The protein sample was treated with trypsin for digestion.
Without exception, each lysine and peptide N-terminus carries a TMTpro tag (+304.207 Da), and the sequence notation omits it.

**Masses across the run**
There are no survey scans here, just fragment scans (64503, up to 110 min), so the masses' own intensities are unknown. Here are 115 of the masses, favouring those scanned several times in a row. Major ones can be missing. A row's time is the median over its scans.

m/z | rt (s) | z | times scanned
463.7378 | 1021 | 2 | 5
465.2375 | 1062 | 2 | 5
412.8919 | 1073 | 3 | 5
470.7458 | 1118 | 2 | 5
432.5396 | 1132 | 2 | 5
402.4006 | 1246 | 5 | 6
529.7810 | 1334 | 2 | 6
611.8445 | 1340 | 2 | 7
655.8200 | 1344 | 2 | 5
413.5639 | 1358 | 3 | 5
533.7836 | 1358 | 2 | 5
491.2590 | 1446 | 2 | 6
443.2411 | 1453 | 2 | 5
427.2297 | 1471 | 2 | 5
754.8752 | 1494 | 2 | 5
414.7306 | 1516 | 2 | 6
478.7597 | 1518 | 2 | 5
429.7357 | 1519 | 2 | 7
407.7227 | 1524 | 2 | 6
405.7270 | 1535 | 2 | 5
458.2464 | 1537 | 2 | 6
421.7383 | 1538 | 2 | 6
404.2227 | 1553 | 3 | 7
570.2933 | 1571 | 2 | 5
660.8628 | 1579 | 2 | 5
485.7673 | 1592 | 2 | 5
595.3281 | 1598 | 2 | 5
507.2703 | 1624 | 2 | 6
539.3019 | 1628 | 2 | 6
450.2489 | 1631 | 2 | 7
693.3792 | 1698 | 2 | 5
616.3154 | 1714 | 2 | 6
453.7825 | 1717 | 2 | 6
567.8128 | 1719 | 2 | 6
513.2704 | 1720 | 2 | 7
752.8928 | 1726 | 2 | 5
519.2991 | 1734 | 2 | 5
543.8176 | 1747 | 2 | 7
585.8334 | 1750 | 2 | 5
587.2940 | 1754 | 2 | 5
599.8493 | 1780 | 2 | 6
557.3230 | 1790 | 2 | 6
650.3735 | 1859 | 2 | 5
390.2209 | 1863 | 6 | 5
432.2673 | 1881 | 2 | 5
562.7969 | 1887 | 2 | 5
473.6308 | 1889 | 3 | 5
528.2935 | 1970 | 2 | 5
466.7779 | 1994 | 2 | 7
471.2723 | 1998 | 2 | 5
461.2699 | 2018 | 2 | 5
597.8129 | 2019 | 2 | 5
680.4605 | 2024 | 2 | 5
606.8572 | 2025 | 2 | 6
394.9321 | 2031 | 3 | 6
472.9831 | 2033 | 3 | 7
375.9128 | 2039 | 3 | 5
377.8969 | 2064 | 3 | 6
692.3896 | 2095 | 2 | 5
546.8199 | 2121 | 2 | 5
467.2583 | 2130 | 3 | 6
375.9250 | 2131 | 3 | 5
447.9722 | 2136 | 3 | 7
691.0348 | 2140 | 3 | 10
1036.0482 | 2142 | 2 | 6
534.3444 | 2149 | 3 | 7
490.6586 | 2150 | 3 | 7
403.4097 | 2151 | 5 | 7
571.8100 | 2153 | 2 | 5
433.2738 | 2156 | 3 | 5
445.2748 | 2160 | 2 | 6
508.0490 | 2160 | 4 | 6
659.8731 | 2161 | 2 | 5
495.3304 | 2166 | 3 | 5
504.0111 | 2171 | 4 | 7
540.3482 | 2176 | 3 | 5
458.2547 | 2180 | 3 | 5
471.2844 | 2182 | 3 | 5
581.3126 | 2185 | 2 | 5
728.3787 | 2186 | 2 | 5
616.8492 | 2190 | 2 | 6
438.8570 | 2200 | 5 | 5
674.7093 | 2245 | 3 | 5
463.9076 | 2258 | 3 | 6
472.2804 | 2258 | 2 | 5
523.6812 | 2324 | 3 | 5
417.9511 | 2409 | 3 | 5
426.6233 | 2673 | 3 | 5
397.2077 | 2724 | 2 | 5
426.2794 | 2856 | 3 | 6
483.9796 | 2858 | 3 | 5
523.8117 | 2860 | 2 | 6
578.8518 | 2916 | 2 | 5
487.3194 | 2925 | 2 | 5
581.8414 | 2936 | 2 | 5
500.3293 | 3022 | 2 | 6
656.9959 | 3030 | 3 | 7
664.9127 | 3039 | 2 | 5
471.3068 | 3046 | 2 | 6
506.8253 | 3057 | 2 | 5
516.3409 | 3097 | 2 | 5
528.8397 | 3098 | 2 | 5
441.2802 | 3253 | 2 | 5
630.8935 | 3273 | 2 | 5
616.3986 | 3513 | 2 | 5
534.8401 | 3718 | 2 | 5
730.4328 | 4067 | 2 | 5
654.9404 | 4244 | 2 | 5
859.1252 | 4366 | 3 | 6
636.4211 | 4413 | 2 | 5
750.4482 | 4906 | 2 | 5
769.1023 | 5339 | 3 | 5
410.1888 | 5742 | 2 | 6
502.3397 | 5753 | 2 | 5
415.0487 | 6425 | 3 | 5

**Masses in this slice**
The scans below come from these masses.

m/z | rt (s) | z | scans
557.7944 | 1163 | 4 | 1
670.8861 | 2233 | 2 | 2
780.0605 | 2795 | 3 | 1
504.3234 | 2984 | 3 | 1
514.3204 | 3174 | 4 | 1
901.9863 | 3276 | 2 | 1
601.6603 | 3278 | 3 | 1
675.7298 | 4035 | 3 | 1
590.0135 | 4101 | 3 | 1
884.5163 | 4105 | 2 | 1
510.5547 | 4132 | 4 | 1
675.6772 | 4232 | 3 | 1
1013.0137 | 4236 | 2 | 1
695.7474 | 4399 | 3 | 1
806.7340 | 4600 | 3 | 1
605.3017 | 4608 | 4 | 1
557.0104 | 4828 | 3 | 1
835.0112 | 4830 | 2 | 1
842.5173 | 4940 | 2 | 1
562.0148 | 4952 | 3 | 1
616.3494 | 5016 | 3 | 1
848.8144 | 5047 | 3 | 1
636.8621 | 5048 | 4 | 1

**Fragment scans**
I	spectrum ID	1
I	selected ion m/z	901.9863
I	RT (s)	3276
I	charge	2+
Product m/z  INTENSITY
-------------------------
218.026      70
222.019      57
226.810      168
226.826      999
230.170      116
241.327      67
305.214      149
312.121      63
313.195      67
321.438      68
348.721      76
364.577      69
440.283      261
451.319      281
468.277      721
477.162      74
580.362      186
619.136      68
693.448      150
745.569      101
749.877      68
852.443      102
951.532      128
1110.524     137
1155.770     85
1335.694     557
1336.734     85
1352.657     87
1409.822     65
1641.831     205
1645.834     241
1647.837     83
Peak assignments:
mz,ion
451.32,y1 +K
580.36,y2 +E
693.45,y3 +I
951.53,y5 +EE
1335.69,y9
468.28,b1 +Y
852.44,b5
1110.52,b7 +EE
1352.66,b9 +IE
440.28,a1
305.21,intact tag
Peptide: YPATDEEIEK
Confidence in the match: high

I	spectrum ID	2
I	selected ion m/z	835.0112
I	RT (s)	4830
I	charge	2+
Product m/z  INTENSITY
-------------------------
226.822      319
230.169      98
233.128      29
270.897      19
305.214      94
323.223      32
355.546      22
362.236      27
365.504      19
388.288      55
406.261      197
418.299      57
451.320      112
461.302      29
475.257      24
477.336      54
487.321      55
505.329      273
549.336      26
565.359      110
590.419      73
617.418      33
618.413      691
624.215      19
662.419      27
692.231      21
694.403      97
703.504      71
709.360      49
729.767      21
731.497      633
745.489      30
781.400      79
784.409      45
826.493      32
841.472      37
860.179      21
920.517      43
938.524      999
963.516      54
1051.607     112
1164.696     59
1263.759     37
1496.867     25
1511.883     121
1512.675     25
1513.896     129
Peak assignments:
mz,ion
451.32,y1 +K
565.36,y2 +N
694.40,y3 +E
841.47,y4 +F
938.52,y5 +P
1051.61,y6 +I
1164.70,y7 +L
1263.76,y8 +V
406.26,b1 +T
505.33,b2 +V
618.41,b3 +L
731.50,b4 +I
920.52,y5-H2O
487.32,b2-H2O
477.34,a2
590.42,a3
703.50,a4
826.49,precursor-NH3^2
305.21,intact tag
Peptide: TVLIPFENK
Confidence in the match: high

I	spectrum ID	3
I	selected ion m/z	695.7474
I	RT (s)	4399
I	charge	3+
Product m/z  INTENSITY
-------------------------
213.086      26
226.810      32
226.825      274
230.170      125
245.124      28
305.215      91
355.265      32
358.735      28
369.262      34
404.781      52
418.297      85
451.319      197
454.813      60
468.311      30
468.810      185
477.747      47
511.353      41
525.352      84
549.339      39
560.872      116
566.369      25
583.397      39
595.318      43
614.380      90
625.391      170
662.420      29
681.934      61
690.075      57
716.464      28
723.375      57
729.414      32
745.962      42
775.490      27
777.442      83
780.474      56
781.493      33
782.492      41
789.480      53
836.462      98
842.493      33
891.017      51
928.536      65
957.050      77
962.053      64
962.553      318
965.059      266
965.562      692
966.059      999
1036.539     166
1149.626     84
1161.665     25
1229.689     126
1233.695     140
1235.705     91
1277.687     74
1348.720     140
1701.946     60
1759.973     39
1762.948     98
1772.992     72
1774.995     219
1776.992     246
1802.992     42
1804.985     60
Peak assignments:
mz,ion
595.32,y5
723.38,y6 +Q
836.46,y7 +L
1036.54,y9 +AE
1149.63,y10 +I
1277.69,y11 +Q
1348.72,y12 +A
369.26,b1^2 +K
404.78,b2^2 +A
468.81,b3^2 +Q
525.35,b4^2 +I
560.87,b5^2 +A
625.39,b6^2 +E
681.93,b7^2 +L
745.96,b8^2 +Q
789.48,b9^2 +S
245.12,y2-NH3
780.47,b9-H2O^2
690.08,precursor-NH3^3
305.22,intact tag
Peptide: KAQIAELQSFVSR
Confidence in the match: high

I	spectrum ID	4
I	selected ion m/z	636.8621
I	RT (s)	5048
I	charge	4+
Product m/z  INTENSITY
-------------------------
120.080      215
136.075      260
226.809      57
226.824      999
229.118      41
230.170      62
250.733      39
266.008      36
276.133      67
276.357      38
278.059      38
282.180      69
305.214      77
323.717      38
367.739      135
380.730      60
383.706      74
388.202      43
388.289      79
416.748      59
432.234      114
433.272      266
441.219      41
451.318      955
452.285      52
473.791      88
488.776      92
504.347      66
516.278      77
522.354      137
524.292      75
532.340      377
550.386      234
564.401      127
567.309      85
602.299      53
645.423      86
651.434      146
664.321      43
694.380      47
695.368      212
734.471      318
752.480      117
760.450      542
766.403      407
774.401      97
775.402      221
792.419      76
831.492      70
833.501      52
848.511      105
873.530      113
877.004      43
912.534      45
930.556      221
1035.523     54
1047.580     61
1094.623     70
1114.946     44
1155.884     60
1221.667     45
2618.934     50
Peak assignments:
mz,ion
451.32,y1 +K
550.39,y2 +V
734.47,y4 +PS
367.74,y4^2
848.51,y5 +N
433.27,b1 +Q
532.34,b2 +V
645.42,b3 +L
760.45,b4 +D
873.53,b5 +L
930.56,b6 +G
1221.67,b8 +YQ
831.49,y5-NH3
1047.58,y16-H2O^2
504.35,a2
229.12,int. LD
276.13,int. QF
120.08,imm. F
136.08,imm. Y
305.21,intact tag
Peptide: QVLDLGYQFQSINPSVK
Confidence in the match: high

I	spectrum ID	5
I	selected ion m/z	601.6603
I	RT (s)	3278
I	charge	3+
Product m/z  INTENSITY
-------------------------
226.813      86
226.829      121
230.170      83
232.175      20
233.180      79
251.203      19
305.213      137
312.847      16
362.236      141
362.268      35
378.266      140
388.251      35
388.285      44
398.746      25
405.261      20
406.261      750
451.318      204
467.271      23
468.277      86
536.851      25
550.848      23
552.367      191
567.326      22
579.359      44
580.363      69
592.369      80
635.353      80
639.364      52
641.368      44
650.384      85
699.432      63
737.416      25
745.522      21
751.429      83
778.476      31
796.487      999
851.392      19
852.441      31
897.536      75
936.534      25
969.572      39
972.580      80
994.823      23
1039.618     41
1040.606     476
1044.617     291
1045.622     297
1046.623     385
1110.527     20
The same neutral mass as scan 1, at another charge and at about the same time. The peaks in common include scan 1's b1, b5, b7, y1 and y2.
Peak assignments:
mz,ion
451.32,y1 +K
580.36,y2 +E
468.28,b1 +Y
737.42,b4 +PAT
852.44,b5 +D
1110.53,b7 +EE
305.21,intact tag
Peptide: YPATDEEIEK
Confidence in the match: fairly high

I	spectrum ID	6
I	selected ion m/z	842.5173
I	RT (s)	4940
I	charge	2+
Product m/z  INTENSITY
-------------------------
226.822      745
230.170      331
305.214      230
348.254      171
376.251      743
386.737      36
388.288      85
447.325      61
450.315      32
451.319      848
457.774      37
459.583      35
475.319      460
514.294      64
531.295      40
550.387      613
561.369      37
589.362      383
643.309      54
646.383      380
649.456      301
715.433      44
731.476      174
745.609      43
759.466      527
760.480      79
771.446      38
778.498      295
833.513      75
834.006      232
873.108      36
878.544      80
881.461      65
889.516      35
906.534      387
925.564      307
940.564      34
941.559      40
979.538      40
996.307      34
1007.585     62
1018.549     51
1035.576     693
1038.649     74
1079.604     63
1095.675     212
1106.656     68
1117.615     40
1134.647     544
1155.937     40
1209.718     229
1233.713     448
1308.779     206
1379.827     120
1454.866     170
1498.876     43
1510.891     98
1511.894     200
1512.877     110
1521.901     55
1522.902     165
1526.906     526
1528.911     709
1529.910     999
Peak assignments:
mz,ion
451.32,y1 +K
550.39,y2 +V
649.46,y3 +V
778.50,y4 +E
925.56,y5 +F
1038.65,y6 +L
1095.68,y7 +G
1209.72,y8 +N
1308.78,y9 +V
376.25,b1 +A
475.32,b2 +V
589.36,b3 +N
646.38,b4 +G
759.47,b5 +L
906.53,b6 +F
1035.58,b7 +E
1134.65,b8 +V
1233.71,b9 +V
760.48,y4-H2O
889.52,b6-NH3
1018.55,b7-NH3
1117.62,b8-NH3
348.25,a1
447.33,a2
561.37,a3
731.48,a5
878.54,a6
1007.59,a7
1106.66,a8
833.51,precursor-H2O^2
834.01,precursor-NH3^2
305.21,intact tag
Peptide: AVNGLFEVVK
Confidence in the match: high

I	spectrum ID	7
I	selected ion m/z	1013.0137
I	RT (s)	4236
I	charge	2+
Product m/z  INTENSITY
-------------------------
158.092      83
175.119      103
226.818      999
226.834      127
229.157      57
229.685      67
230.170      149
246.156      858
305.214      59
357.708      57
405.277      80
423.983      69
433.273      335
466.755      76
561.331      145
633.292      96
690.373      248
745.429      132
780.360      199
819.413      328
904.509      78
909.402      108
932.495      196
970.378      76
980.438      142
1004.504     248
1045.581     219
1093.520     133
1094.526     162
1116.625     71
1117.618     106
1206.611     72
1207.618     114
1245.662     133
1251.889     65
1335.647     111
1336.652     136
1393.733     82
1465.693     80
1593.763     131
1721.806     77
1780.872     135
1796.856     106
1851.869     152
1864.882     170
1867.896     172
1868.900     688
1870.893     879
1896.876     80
Peak assignments:
mz,ion
175.12,y1 +R
246.16,y2 +A
633.29,y6
780.36,y7 +F
909.40,y8 +E
980.44,y9 +A
1093.52,y10 +L
1206.61,y11 +L
1335.65,y12 +E
433.27,b1 +Q
561.33,b2 +Q
690.37,b3 +E
819.41,b4 +E
932.50,b5 +L
1045.58,b6 +L
1116.63,b7 +A
1245.66,b8 +E
158.09,y1-NH3
405.28,a1
904.51,a5
1004.50,precursor-NH3^2
305.21,intact tag
1094.53,y10 M+1
1336.65,y12 M+1
Peptide: QQEELLAEFNASDAR
Confidence in the match: high

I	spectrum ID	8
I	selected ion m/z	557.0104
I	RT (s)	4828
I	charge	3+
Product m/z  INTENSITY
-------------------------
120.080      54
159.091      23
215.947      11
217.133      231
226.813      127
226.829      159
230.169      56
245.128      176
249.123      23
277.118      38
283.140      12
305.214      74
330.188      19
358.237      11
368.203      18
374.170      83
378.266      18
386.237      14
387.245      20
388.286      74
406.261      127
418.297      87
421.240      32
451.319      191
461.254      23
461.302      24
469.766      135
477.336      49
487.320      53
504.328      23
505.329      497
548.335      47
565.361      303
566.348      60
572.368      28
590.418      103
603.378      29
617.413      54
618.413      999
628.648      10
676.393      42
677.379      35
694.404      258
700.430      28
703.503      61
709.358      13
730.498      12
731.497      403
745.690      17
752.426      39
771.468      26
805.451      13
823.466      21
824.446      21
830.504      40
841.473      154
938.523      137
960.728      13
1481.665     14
The same neutral mass as scan 2, at another charge and at about the same time. Shared peaks include that scan's b2, b3, b4, y1, y2, y3, y4 and y5.
Peak assignments:
mz,ion
451.32,y1 +K
565.36,y2 +N
694.40,y3 +E
841.47,y4 +F
421.24,y4^2
938.52,y5 +P
469.77,y5^2
406.26,b1 +T
505.33,b2 +V
618.41,b3 +L
731.50,b4 +I
548.34,y2-NH3
676.39,y3-H2O
677.38,y3-NH3
823.47,y4-H2O
824.45,y4-NH3
461.25,y5-NH3^2
487.32,b2-H2O
378.27,a1
477.34,a2
590.42,a3
703.50,a4
217.13,int. PF-CO
245.13,int. PF
249.12,int. FE-CO
277.12,int. FE
374.17,int. PFE
120.08,imm. F
305.21,intact tag
Peptide: TVLIPFENK
Confidence in the match: high
Apparently also in the isolation window: LPGQAFWDK [z=3] - y2 566.35, b3 572.37, b4 700.43, y3 752.43, b5 771.47

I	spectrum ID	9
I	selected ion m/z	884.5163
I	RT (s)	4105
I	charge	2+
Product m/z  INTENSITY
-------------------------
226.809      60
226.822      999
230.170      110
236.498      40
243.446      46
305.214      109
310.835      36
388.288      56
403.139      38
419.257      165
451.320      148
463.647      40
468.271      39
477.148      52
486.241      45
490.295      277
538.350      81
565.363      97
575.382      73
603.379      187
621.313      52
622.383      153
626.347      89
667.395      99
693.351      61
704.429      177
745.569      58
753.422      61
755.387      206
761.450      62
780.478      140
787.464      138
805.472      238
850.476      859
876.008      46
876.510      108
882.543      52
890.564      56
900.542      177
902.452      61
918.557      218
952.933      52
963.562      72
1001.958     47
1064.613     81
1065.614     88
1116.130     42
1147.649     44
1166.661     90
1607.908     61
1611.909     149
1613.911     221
Peak assignments:
mz,ion
451.32,y1 +K
565.36,y3 +GG
622.38,y4 +G
753.42,y5 +M
850.48,y6 +P
963.56,y7 +L
1064.61,y8 +T
419.26,b1 +N
490.30,b2 +A
603.38,b3 +L
704.43,b4 +T
805.47,b5 +T
918.56,b6 +L
1147.65,y9-H2O
787.46,b5-H2O
900.54,b6-H2O
575.38,a3
890.56,a6
876.01,precursor-NH3^2
305.21,intact tag
1065.61,y8 M+1
Peptide: NALTTLPMGGGK
Confidence in the match: high

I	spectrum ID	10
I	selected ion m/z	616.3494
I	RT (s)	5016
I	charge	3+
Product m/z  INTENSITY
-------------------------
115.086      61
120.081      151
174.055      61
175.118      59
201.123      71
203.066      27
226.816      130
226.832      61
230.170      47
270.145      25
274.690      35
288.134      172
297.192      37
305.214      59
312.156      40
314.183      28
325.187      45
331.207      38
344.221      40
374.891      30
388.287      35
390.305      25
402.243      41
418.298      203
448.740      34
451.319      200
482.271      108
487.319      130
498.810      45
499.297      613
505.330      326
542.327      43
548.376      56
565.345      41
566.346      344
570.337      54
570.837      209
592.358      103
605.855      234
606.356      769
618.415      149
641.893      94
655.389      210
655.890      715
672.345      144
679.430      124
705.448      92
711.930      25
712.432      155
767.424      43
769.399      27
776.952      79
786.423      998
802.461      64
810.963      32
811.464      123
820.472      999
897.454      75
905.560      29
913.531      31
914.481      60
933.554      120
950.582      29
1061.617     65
Peak assignments:
mz,ion
175.12,y1 +R
331.21,y3 +GV
402.24,y4 +A
499.30,y5 +P
786.42,y7 +PW(+3.99)
914.48,y8 +Q
418.30,b1 +L
505.33,b2 +S
618.42,b3 +L
705.45,b4 +S
820.47,b5 +D
933.55,b6 +L
1061.62,b7 +Q
314.18,y3-NH3
482.27,y5-NH3
672.35,y6-NH3
769.40,y7-NH3
897.45,y8-NH3
487.32,b2-H2O
802.46,b5-H2O
390.31,a1
905.56,a6
201.12,int. SL
203.07,int. SD
288.13,int. PW(+3.99)
325.19,int. PAGV
305.21,intact tag
Peptide: LSLSDLQPW(+3.99)PAGVR
Confidence in the match: fairly high

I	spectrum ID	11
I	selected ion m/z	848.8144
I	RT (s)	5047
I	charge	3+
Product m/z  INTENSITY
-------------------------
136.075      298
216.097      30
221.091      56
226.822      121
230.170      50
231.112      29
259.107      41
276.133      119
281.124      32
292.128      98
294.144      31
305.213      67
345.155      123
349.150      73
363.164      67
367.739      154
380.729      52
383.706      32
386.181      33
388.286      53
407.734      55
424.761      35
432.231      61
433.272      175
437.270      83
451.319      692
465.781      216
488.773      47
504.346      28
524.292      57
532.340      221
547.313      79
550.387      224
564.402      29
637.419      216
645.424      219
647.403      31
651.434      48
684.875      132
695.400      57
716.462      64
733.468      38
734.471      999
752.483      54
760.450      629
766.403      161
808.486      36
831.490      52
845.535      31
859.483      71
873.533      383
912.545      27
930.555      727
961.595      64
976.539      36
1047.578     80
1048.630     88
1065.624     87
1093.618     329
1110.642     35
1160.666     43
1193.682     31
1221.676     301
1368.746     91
Same neutral mass as scan 4, at another charge and at about the same time. The peaks in common include that scan's b4, b5, b6, b8, y1, y2, y4 and y4^2.
Peak assignments:
mz,ion
451.32,y1 +K
550.39,y2 +V
637.42,y3 +S
734.47,y4 +P
367.74,y4^2
424.76,y5^2 +N
961.60,y6 +I
1048.63,y7 +S
433.27,b1 +Q
532.34,b2 +V
645.42,b3 +L
760.45,b4 +D
873.53,b5 +L
930.56,b6 +G
1093.62,b7 +Y
1221.68,b8 +Q
1368.75,b9 +F
716.46,y4-H2O
831.49,y5-NH3
1047.58,y16-H2O^2
912.55,b6-H2O
504.35,a2
845.54,a5
1065.62,a7
1193.68,a8
216.10,int. QS
221.09,int. GY
276.13,int. QF
292.13,int. YQ
345.16,int. FQS-H2O
349.15,int. GYQ
363.16,int. FQS
136.08,imm. Y
305.21,intact tag
Peptide: QVLDLGYQFQSINPSVK
Confidence in the match: high

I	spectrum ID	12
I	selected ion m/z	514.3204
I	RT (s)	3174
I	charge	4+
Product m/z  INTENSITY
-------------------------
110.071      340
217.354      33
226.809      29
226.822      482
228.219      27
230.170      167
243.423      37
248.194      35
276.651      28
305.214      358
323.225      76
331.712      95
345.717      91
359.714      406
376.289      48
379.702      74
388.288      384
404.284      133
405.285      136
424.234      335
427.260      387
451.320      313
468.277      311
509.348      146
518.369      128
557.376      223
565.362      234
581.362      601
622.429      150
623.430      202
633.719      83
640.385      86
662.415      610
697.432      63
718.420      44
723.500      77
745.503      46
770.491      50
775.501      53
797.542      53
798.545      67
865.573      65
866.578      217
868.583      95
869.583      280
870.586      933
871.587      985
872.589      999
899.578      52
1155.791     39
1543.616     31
Peak assignments:
mz,ion
451.32,y1 +K
565.36,y2 +N
662.42,y3 +P
331.71,y3^2
775.50,y4 +L
468.28,b1 +Y
581.36,b2 +L
718.42,b3 +H
359.71,b3^2
424.23,b4^2 +E
640.39,b5^2 +K
427.26,b5^3
110.07,imm. H
305.21,intact tag
Peptide: YLHEKLPNK
Confidence in the match: high

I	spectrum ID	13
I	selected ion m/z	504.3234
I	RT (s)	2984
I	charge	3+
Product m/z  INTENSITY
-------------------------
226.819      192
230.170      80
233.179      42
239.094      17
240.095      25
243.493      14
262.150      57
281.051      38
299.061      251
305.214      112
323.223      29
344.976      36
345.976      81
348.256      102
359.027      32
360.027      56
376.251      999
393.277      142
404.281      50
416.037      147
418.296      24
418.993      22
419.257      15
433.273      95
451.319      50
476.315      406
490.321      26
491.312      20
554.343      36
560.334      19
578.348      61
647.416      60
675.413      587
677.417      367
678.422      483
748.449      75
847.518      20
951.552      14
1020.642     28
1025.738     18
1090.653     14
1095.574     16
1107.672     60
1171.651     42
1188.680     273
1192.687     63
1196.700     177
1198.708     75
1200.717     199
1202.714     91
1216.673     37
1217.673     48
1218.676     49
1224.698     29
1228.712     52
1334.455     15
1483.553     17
Peak assignments:
mz,ion
1020.64,y7
1107.67,y8 +S
554.34,y8^2
404.28,b1 +V
491.31,b2 +S
578.35,b3 +S
748.45,b5 +LG
847.52,b6 +V
647.42,y3-NH3
1090.65,y8-NH3
560.33,b3-H2O
305.21,intact tag
Peptide: VSSLGVGKR
Confidence in the match: medium

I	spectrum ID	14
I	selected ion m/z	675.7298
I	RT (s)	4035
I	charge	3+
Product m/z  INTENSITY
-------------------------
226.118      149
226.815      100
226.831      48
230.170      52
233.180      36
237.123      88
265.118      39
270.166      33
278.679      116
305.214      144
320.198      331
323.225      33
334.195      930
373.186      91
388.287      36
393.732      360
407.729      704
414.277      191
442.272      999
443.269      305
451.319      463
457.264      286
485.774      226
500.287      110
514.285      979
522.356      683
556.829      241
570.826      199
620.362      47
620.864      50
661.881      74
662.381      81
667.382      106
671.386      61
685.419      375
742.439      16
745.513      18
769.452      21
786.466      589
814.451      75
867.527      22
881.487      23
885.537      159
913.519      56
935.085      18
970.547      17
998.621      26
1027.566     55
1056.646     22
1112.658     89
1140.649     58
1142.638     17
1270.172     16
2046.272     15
Peak assignments:
mz,ion
451.32,y1 +K
522.36,y2 +A
685.42,y3 +Y
786.47,y4 +T
885.54,y5 +V
443.27,y5^2
998.62,y6 +L
1112.66,y8 +GG
556.83,y8^2
442.27,b1 +H
270.17,b2^2 +P
667.38,b3 +Q
334.20,b3^2
814.45,b4 +F
407.73,b4^2
913.52,b5 +V
457.26,b5^2
970.55,b6 +G
485.77,b6^2
1027.57,b7 +G
514.29,b7^2
1140.65,b8 +L
570.83,b8^2
620.36,b9^2 +V
867.53,y5-H2O
671.39,y10-NH3^2
661.88,b10-H2O^2
414.28,a1
226.12,int. PQ
237.12,int. TY-CO
265.12,int. TY
373.19,int. PQF
305.21,intact tag
620.86,b9^2 M+1
662.38,b10-H2O^2 M+1
Peptide: HPQFVGGLVTYAK
Confidence in the match: high

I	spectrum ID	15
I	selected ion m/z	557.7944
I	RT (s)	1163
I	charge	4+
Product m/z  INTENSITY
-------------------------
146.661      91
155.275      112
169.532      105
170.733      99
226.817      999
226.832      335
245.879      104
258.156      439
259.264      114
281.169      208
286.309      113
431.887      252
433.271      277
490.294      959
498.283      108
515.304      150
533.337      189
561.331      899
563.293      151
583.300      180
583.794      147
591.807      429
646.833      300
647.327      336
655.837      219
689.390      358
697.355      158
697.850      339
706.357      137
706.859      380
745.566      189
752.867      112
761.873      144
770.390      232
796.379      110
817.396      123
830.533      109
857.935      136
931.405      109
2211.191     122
Peak assignments:
mz,ion
515.30,y4
258.16,y4^2
563.29,y10^2
591.81,y11^2 +G
655.84,y12^2 +Q
706.36,y13^2 +T
770.39,y14^2 +Q
433.27,b2 +GA
490.29,b3 +G
561.33,b4 +A
689.39,b5 +Q
646.83,y12-H2O^2
647.33,y12-NH3^2
697.36,y13-H2O^2
697.85,y13-NH3^2
761.87,y14-NH3^2
533.34,a4
Peptide: GAGAQQTQGGGQRPDSRPR
Confidence in the match: high

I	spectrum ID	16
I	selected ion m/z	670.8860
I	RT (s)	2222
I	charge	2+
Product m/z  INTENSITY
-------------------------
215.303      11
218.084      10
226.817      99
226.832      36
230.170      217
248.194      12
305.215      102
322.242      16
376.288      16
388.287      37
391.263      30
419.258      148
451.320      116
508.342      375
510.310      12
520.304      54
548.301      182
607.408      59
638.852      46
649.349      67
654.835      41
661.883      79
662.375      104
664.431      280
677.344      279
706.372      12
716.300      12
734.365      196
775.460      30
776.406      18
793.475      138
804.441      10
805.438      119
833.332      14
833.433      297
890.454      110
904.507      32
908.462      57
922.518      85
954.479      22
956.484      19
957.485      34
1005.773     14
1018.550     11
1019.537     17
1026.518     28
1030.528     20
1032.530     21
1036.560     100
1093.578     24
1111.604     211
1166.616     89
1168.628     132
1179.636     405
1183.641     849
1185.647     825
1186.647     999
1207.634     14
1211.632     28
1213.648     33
Peak assignments:
mz,ion
451.32,y1 +K
508.34,y2 +G
607.41,y3 +V
664.43,y4 +G
793.48,y5 +E
922.52,y6 +E
419.26,b1 +N
548.30,b2 +E
677.34,b3 +E
734.37,b4 +G
833.43,b5 +V
890.45,b6 +G
775.46,y5-H2O
904.51,y6-H2O
391.26,a1
520.30,a2
649.35,a3
706.37,a4
805.44,a5
661.88,precursor-H2O^2
662.38,precursor-NH3^2
305.22,intact tag
Peptide: NEEGVGK
Confidence in the match: high

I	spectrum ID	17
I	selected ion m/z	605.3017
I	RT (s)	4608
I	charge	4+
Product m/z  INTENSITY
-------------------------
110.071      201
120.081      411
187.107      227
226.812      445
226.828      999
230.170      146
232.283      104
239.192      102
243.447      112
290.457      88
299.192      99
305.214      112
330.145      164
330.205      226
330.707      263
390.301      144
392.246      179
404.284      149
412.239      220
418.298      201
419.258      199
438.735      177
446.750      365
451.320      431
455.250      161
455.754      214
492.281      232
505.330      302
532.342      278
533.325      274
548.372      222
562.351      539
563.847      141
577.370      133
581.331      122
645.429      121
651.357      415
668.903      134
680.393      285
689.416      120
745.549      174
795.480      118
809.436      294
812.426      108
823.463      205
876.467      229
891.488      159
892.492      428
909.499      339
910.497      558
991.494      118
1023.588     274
Peak assignments:
mz,ion
651.36,y5
876.47,y7 +PQ
438.74,y7^2
991.49,y8 +D
418.30,b1 +L
533.33,b2 +D
680.39,b3 +F
809.44,b4 +E
390.30,a1
505.33,a2
110.07,imm. H
120.08,imm. F
305.21,intact tag
Peptide: LDFEEGFEGVDPQPLHER
Confidence in the match: fairly high

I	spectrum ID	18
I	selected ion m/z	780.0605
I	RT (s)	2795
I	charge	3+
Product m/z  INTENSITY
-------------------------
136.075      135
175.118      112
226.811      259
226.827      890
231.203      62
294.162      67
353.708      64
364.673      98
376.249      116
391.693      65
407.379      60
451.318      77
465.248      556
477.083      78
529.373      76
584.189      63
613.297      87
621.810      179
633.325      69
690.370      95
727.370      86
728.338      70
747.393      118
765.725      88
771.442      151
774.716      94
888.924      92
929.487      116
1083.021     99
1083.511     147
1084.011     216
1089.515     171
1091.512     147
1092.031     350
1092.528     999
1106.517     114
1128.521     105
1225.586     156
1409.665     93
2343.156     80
Peak assignments:
mz,ion
175.12,y1 +R
929.49,y8
465.25,y8^2
621.81,y11^2 +PTD
888.92,y16^2
376.25,b1 +A
690.37,b4 +GEQ
747.39,b5 +G
728.34,y6-NH3
364.67,y6-NH3^2
1225.59,y11-NH3
613.30,y11-NH3^2
136.08,imm. Y
Peptide: AGEQGYSVPTDAINRGNER
Confidence in the match: fairly high

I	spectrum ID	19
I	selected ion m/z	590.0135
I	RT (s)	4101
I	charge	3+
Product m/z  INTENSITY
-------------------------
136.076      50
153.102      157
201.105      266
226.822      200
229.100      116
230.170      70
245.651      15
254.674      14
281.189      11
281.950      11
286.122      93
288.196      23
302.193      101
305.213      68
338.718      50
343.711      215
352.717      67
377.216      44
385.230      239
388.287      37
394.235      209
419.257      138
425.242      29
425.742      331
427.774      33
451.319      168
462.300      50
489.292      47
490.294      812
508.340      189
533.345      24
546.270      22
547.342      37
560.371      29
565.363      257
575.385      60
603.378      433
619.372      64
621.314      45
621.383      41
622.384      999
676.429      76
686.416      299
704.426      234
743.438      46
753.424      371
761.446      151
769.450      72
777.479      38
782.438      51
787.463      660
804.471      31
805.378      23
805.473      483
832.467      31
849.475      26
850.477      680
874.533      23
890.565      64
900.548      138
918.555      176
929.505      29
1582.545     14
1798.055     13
The same neutral mass as scan 9, at another charge and at about the same time. The peaks in common include scan 9's b4, b5, b6, y1, y3, y4, y5 and y6.
Peak assignments:
mz,ion
451.32,y1 +K
508.34,y2 +G
254.67,y2^2
565.36,y3 +G
622.38,y4 +G
753.42,y5 +M
377.22,y5^2
850.48,y6 +P
425.74,y6^2
419.26,b1 +N
490.29,b2 +A
603.38,b3 +L
704.43,b4 +T
805.47,b5 +T
918.56,b6 +L
686.42,b4-H2O
787.46,b5-H2O
900.55,b6-H2O
462.30,a2
575.39,a3
676.43,a4
777.48,a5
890.57,a6
201.11,int. PM-CO
229.10,int. PM
286.12,int. PMG
305.21,intact tag
Peptide: NALTTLPMGGGK
Confidence in the match: high

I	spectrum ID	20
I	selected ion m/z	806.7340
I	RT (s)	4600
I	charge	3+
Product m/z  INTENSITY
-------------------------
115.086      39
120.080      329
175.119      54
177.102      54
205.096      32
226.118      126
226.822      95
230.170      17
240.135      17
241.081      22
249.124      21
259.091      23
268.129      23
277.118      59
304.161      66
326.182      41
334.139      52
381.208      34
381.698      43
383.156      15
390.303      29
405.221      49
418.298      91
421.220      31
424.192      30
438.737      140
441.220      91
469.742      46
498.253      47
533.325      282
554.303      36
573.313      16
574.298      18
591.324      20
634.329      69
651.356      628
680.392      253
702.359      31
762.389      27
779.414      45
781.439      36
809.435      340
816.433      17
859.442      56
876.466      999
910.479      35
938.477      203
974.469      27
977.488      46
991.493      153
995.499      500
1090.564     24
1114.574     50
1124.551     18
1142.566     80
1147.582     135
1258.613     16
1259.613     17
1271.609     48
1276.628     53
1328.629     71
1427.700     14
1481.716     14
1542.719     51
The same neutral mass as scan 17, in a different charge state and at about the same time. Shared peaks include scan 17's b1, b2, b3, b4, y5, y7, y7^2 and y8.
Peak assignments:
mz,ion
175.12,y1 +R
304.16,y2 +E
441.22,y3 +H
554.30,y4 +L
651.36,y5 +P
326.18,y5^2
779.41,y6 +Q
876.47,y7 +P
438.74,y7^2
991.49,y8 +D
1090.56,y9 +V
1147.58,y10 +G
574.30,y10^2
1276.63,y11 +E
418.30,b1 +L
533.33,b2 +D
680.39,b3 +F
809.44,b4 +E
938.48,b5 +E
995.50,b6 +G
1142.57,b7 +F
1271.61,b8 +E
1328.63,b9 +G
1427.70,b10 +V
1542.72,b11 +D
424.19,y3-NH3
634.33,y5-NH3
762.39,y6-NH3
381.21,y6-H2O^2
381.70,y6-NH3^2
859.44,y7-NH3
974.47,y8-NH3
1258.61,y11-H2O
977.49,b6-H2O
1124.55,b7-H2O
390.30,a1
781.44,a4
910.48,a5
1114.57,a7
177.10,int. GF-CO
205.10,int. GF
226.12,int. PQ
241.08,int. EE-H2O
249.12,int. FE-CO
259.09,int. EE
277.12,int. FE
334.14,int. EGF
573.31,int. PQPLH
702.36,int. PQPLHE
120.08,imm. F
1259.61,y11-H2O M+1
Peptide: LDFEEGFEGVDPQPLHER
Confidence in the match: high

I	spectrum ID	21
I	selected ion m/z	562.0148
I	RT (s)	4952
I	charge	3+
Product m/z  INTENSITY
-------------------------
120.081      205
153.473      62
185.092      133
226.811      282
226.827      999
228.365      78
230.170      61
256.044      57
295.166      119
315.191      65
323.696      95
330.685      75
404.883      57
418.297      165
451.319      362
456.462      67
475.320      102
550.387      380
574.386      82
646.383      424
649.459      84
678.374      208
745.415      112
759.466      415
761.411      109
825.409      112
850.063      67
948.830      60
The same neutral mass as scan 6, in a different charge state and at about the same time. Recurring here: that scan's b2, b4, b5, y1, y2 and y3.
Peak assignments:
mz,ion
451.32,y1 +K
550.39,y2 +V
649.46,y3 +V
475.32,b2 +AV
646.38,b4 +NG
759.47,b5 +L
120.08,imm. F
Peptide: AVNGLFEVVK
Confidence in the match: high

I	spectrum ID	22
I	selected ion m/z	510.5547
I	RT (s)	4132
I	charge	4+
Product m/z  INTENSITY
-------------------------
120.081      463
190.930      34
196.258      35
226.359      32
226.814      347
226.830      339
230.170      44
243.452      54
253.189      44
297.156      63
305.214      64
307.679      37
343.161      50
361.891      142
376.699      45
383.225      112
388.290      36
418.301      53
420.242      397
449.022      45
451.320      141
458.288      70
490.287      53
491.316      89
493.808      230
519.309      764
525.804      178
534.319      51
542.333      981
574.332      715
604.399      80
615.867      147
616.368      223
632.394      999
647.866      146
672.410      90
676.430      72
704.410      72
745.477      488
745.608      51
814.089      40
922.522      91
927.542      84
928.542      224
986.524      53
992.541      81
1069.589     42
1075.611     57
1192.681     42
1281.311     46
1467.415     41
Peak assignments:
mz,ion
451.32,y1 +K
676.43,y3 +PQ
490.29,y5^2 +M(+15.99)R
525.80,y6^2 +A
574.33,y7^2 +P
383.23,y7^3
647.87,y8^2 +F
704.41,y9^2 +L
420.24,b1 +D
519.31,b2 +V
632.39,b3 +I
745.48,b4 +L
458.29,y5-CH4SO^2
493.81,y6-CH4SO^2
542.33,y7-CH4SO^2
615.87,y8-CH4SO^2
672.41,y9-CH4SO^2
491.32,a2
604.40,a3
120.08,imm. F
305.21,intact tag
616.37,y8-CH4SO^2 M+1
Peptide: DVILFPAM(+15.99)RPQK
Confidence in the match: high

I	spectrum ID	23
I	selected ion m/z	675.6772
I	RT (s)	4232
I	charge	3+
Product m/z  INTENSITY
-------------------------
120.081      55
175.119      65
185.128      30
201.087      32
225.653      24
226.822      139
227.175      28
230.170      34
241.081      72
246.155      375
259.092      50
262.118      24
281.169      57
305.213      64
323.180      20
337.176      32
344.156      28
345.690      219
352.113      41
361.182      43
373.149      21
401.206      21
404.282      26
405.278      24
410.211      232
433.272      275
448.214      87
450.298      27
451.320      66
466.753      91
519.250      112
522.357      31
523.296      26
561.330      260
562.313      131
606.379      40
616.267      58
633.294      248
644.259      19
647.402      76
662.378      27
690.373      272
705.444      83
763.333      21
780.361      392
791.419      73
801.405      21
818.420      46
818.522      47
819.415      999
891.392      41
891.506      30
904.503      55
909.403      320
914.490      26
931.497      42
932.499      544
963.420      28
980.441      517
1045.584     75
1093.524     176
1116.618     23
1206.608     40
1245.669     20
Same neutral mass as scan 7, in a different charge state and at about the same time. The peaks in common include scan 7's y1, y2, y6, y7, y8, y9, y10 and y11.
Peak assignments:
mz,ion
175.12,y1 +R
246.16,y2 +A
361.18,y3 +D
448.21,y4 +S
519.25,y5 +A
633.29,y6 +N
780.36,y7 +F
909.40,y8 +E
980.44,y9 +A
1093.52,y10 +L
1206.61,y11 +L
433.27,b1 +Q
561.33,b2 +Q
690.37,b3 +E
819.42,b4 +E
932.50,b5 +L
1045.58,b6 +L
1116.62,b7 +A
1245.67,b8 +E
344.16,y3-NH3
616.27,y6-NH3
763.33,y7-NH3
891.39,y8-H2O
963.42,y9-NH3
801.41,b4-H2O
914.49,b5-H2O
405.28,a1
662.38,a3
791.42,a4
904.50,a5
185.13,int. LA
201.09,int. AE
227.18,int. LL
241.08,int. EE-H2O
259.09,int. EE
262.12,int. FN
120.08,imm. F
305.21,intact tag
Peptide: QQEELLAEFNASDAR
Confidence in the match: high

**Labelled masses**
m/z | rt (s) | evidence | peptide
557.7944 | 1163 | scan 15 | GAGAQQTQGGGQRPDSRPR
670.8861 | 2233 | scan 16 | NEEGVGK
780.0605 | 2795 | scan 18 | AGEQGYSVPTDAINRGNER
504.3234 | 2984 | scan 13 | VSSLGVGKR (uncertain)
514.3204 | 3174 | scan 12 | YLHEKLPNK
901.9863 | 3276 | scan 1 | YPATDEEIEK
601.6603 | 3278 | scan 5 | YPATDEEIEK
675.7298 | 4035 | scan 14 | HPQFVGGLVTYAK
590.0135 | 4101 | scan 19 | NALTTLPMGGGK
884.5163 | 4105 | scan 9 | NALTTLPMGGGK
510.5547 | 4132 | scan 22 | DVILFPAM(+15.99)RPQK
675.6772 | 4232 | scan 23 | QQEELLAEFNASDAR
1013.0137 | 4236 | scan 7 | QQEELLAEFNASDAR
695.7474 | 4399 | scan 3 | KAQIAELQSFVSR
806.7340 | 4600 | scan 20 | LDFEEGFEGVDPQPLHER
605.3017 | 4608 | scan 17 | LDFEEGFEGVDPQPLHER
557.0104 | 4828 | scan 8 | TVLIPFENK
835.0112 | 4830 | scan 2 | TVLIPFENK
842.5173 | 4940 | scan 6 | AVNGLFEVVK
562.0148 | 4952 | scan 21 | AVNGLFEVVK
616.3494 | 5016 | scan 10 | LSLSDLQPW(+3.99)PAGVR
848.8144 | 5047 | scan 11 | QVLDLGYQFQSINPSVK
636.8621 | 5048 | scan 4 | QVLDLGYQFQSINPSVK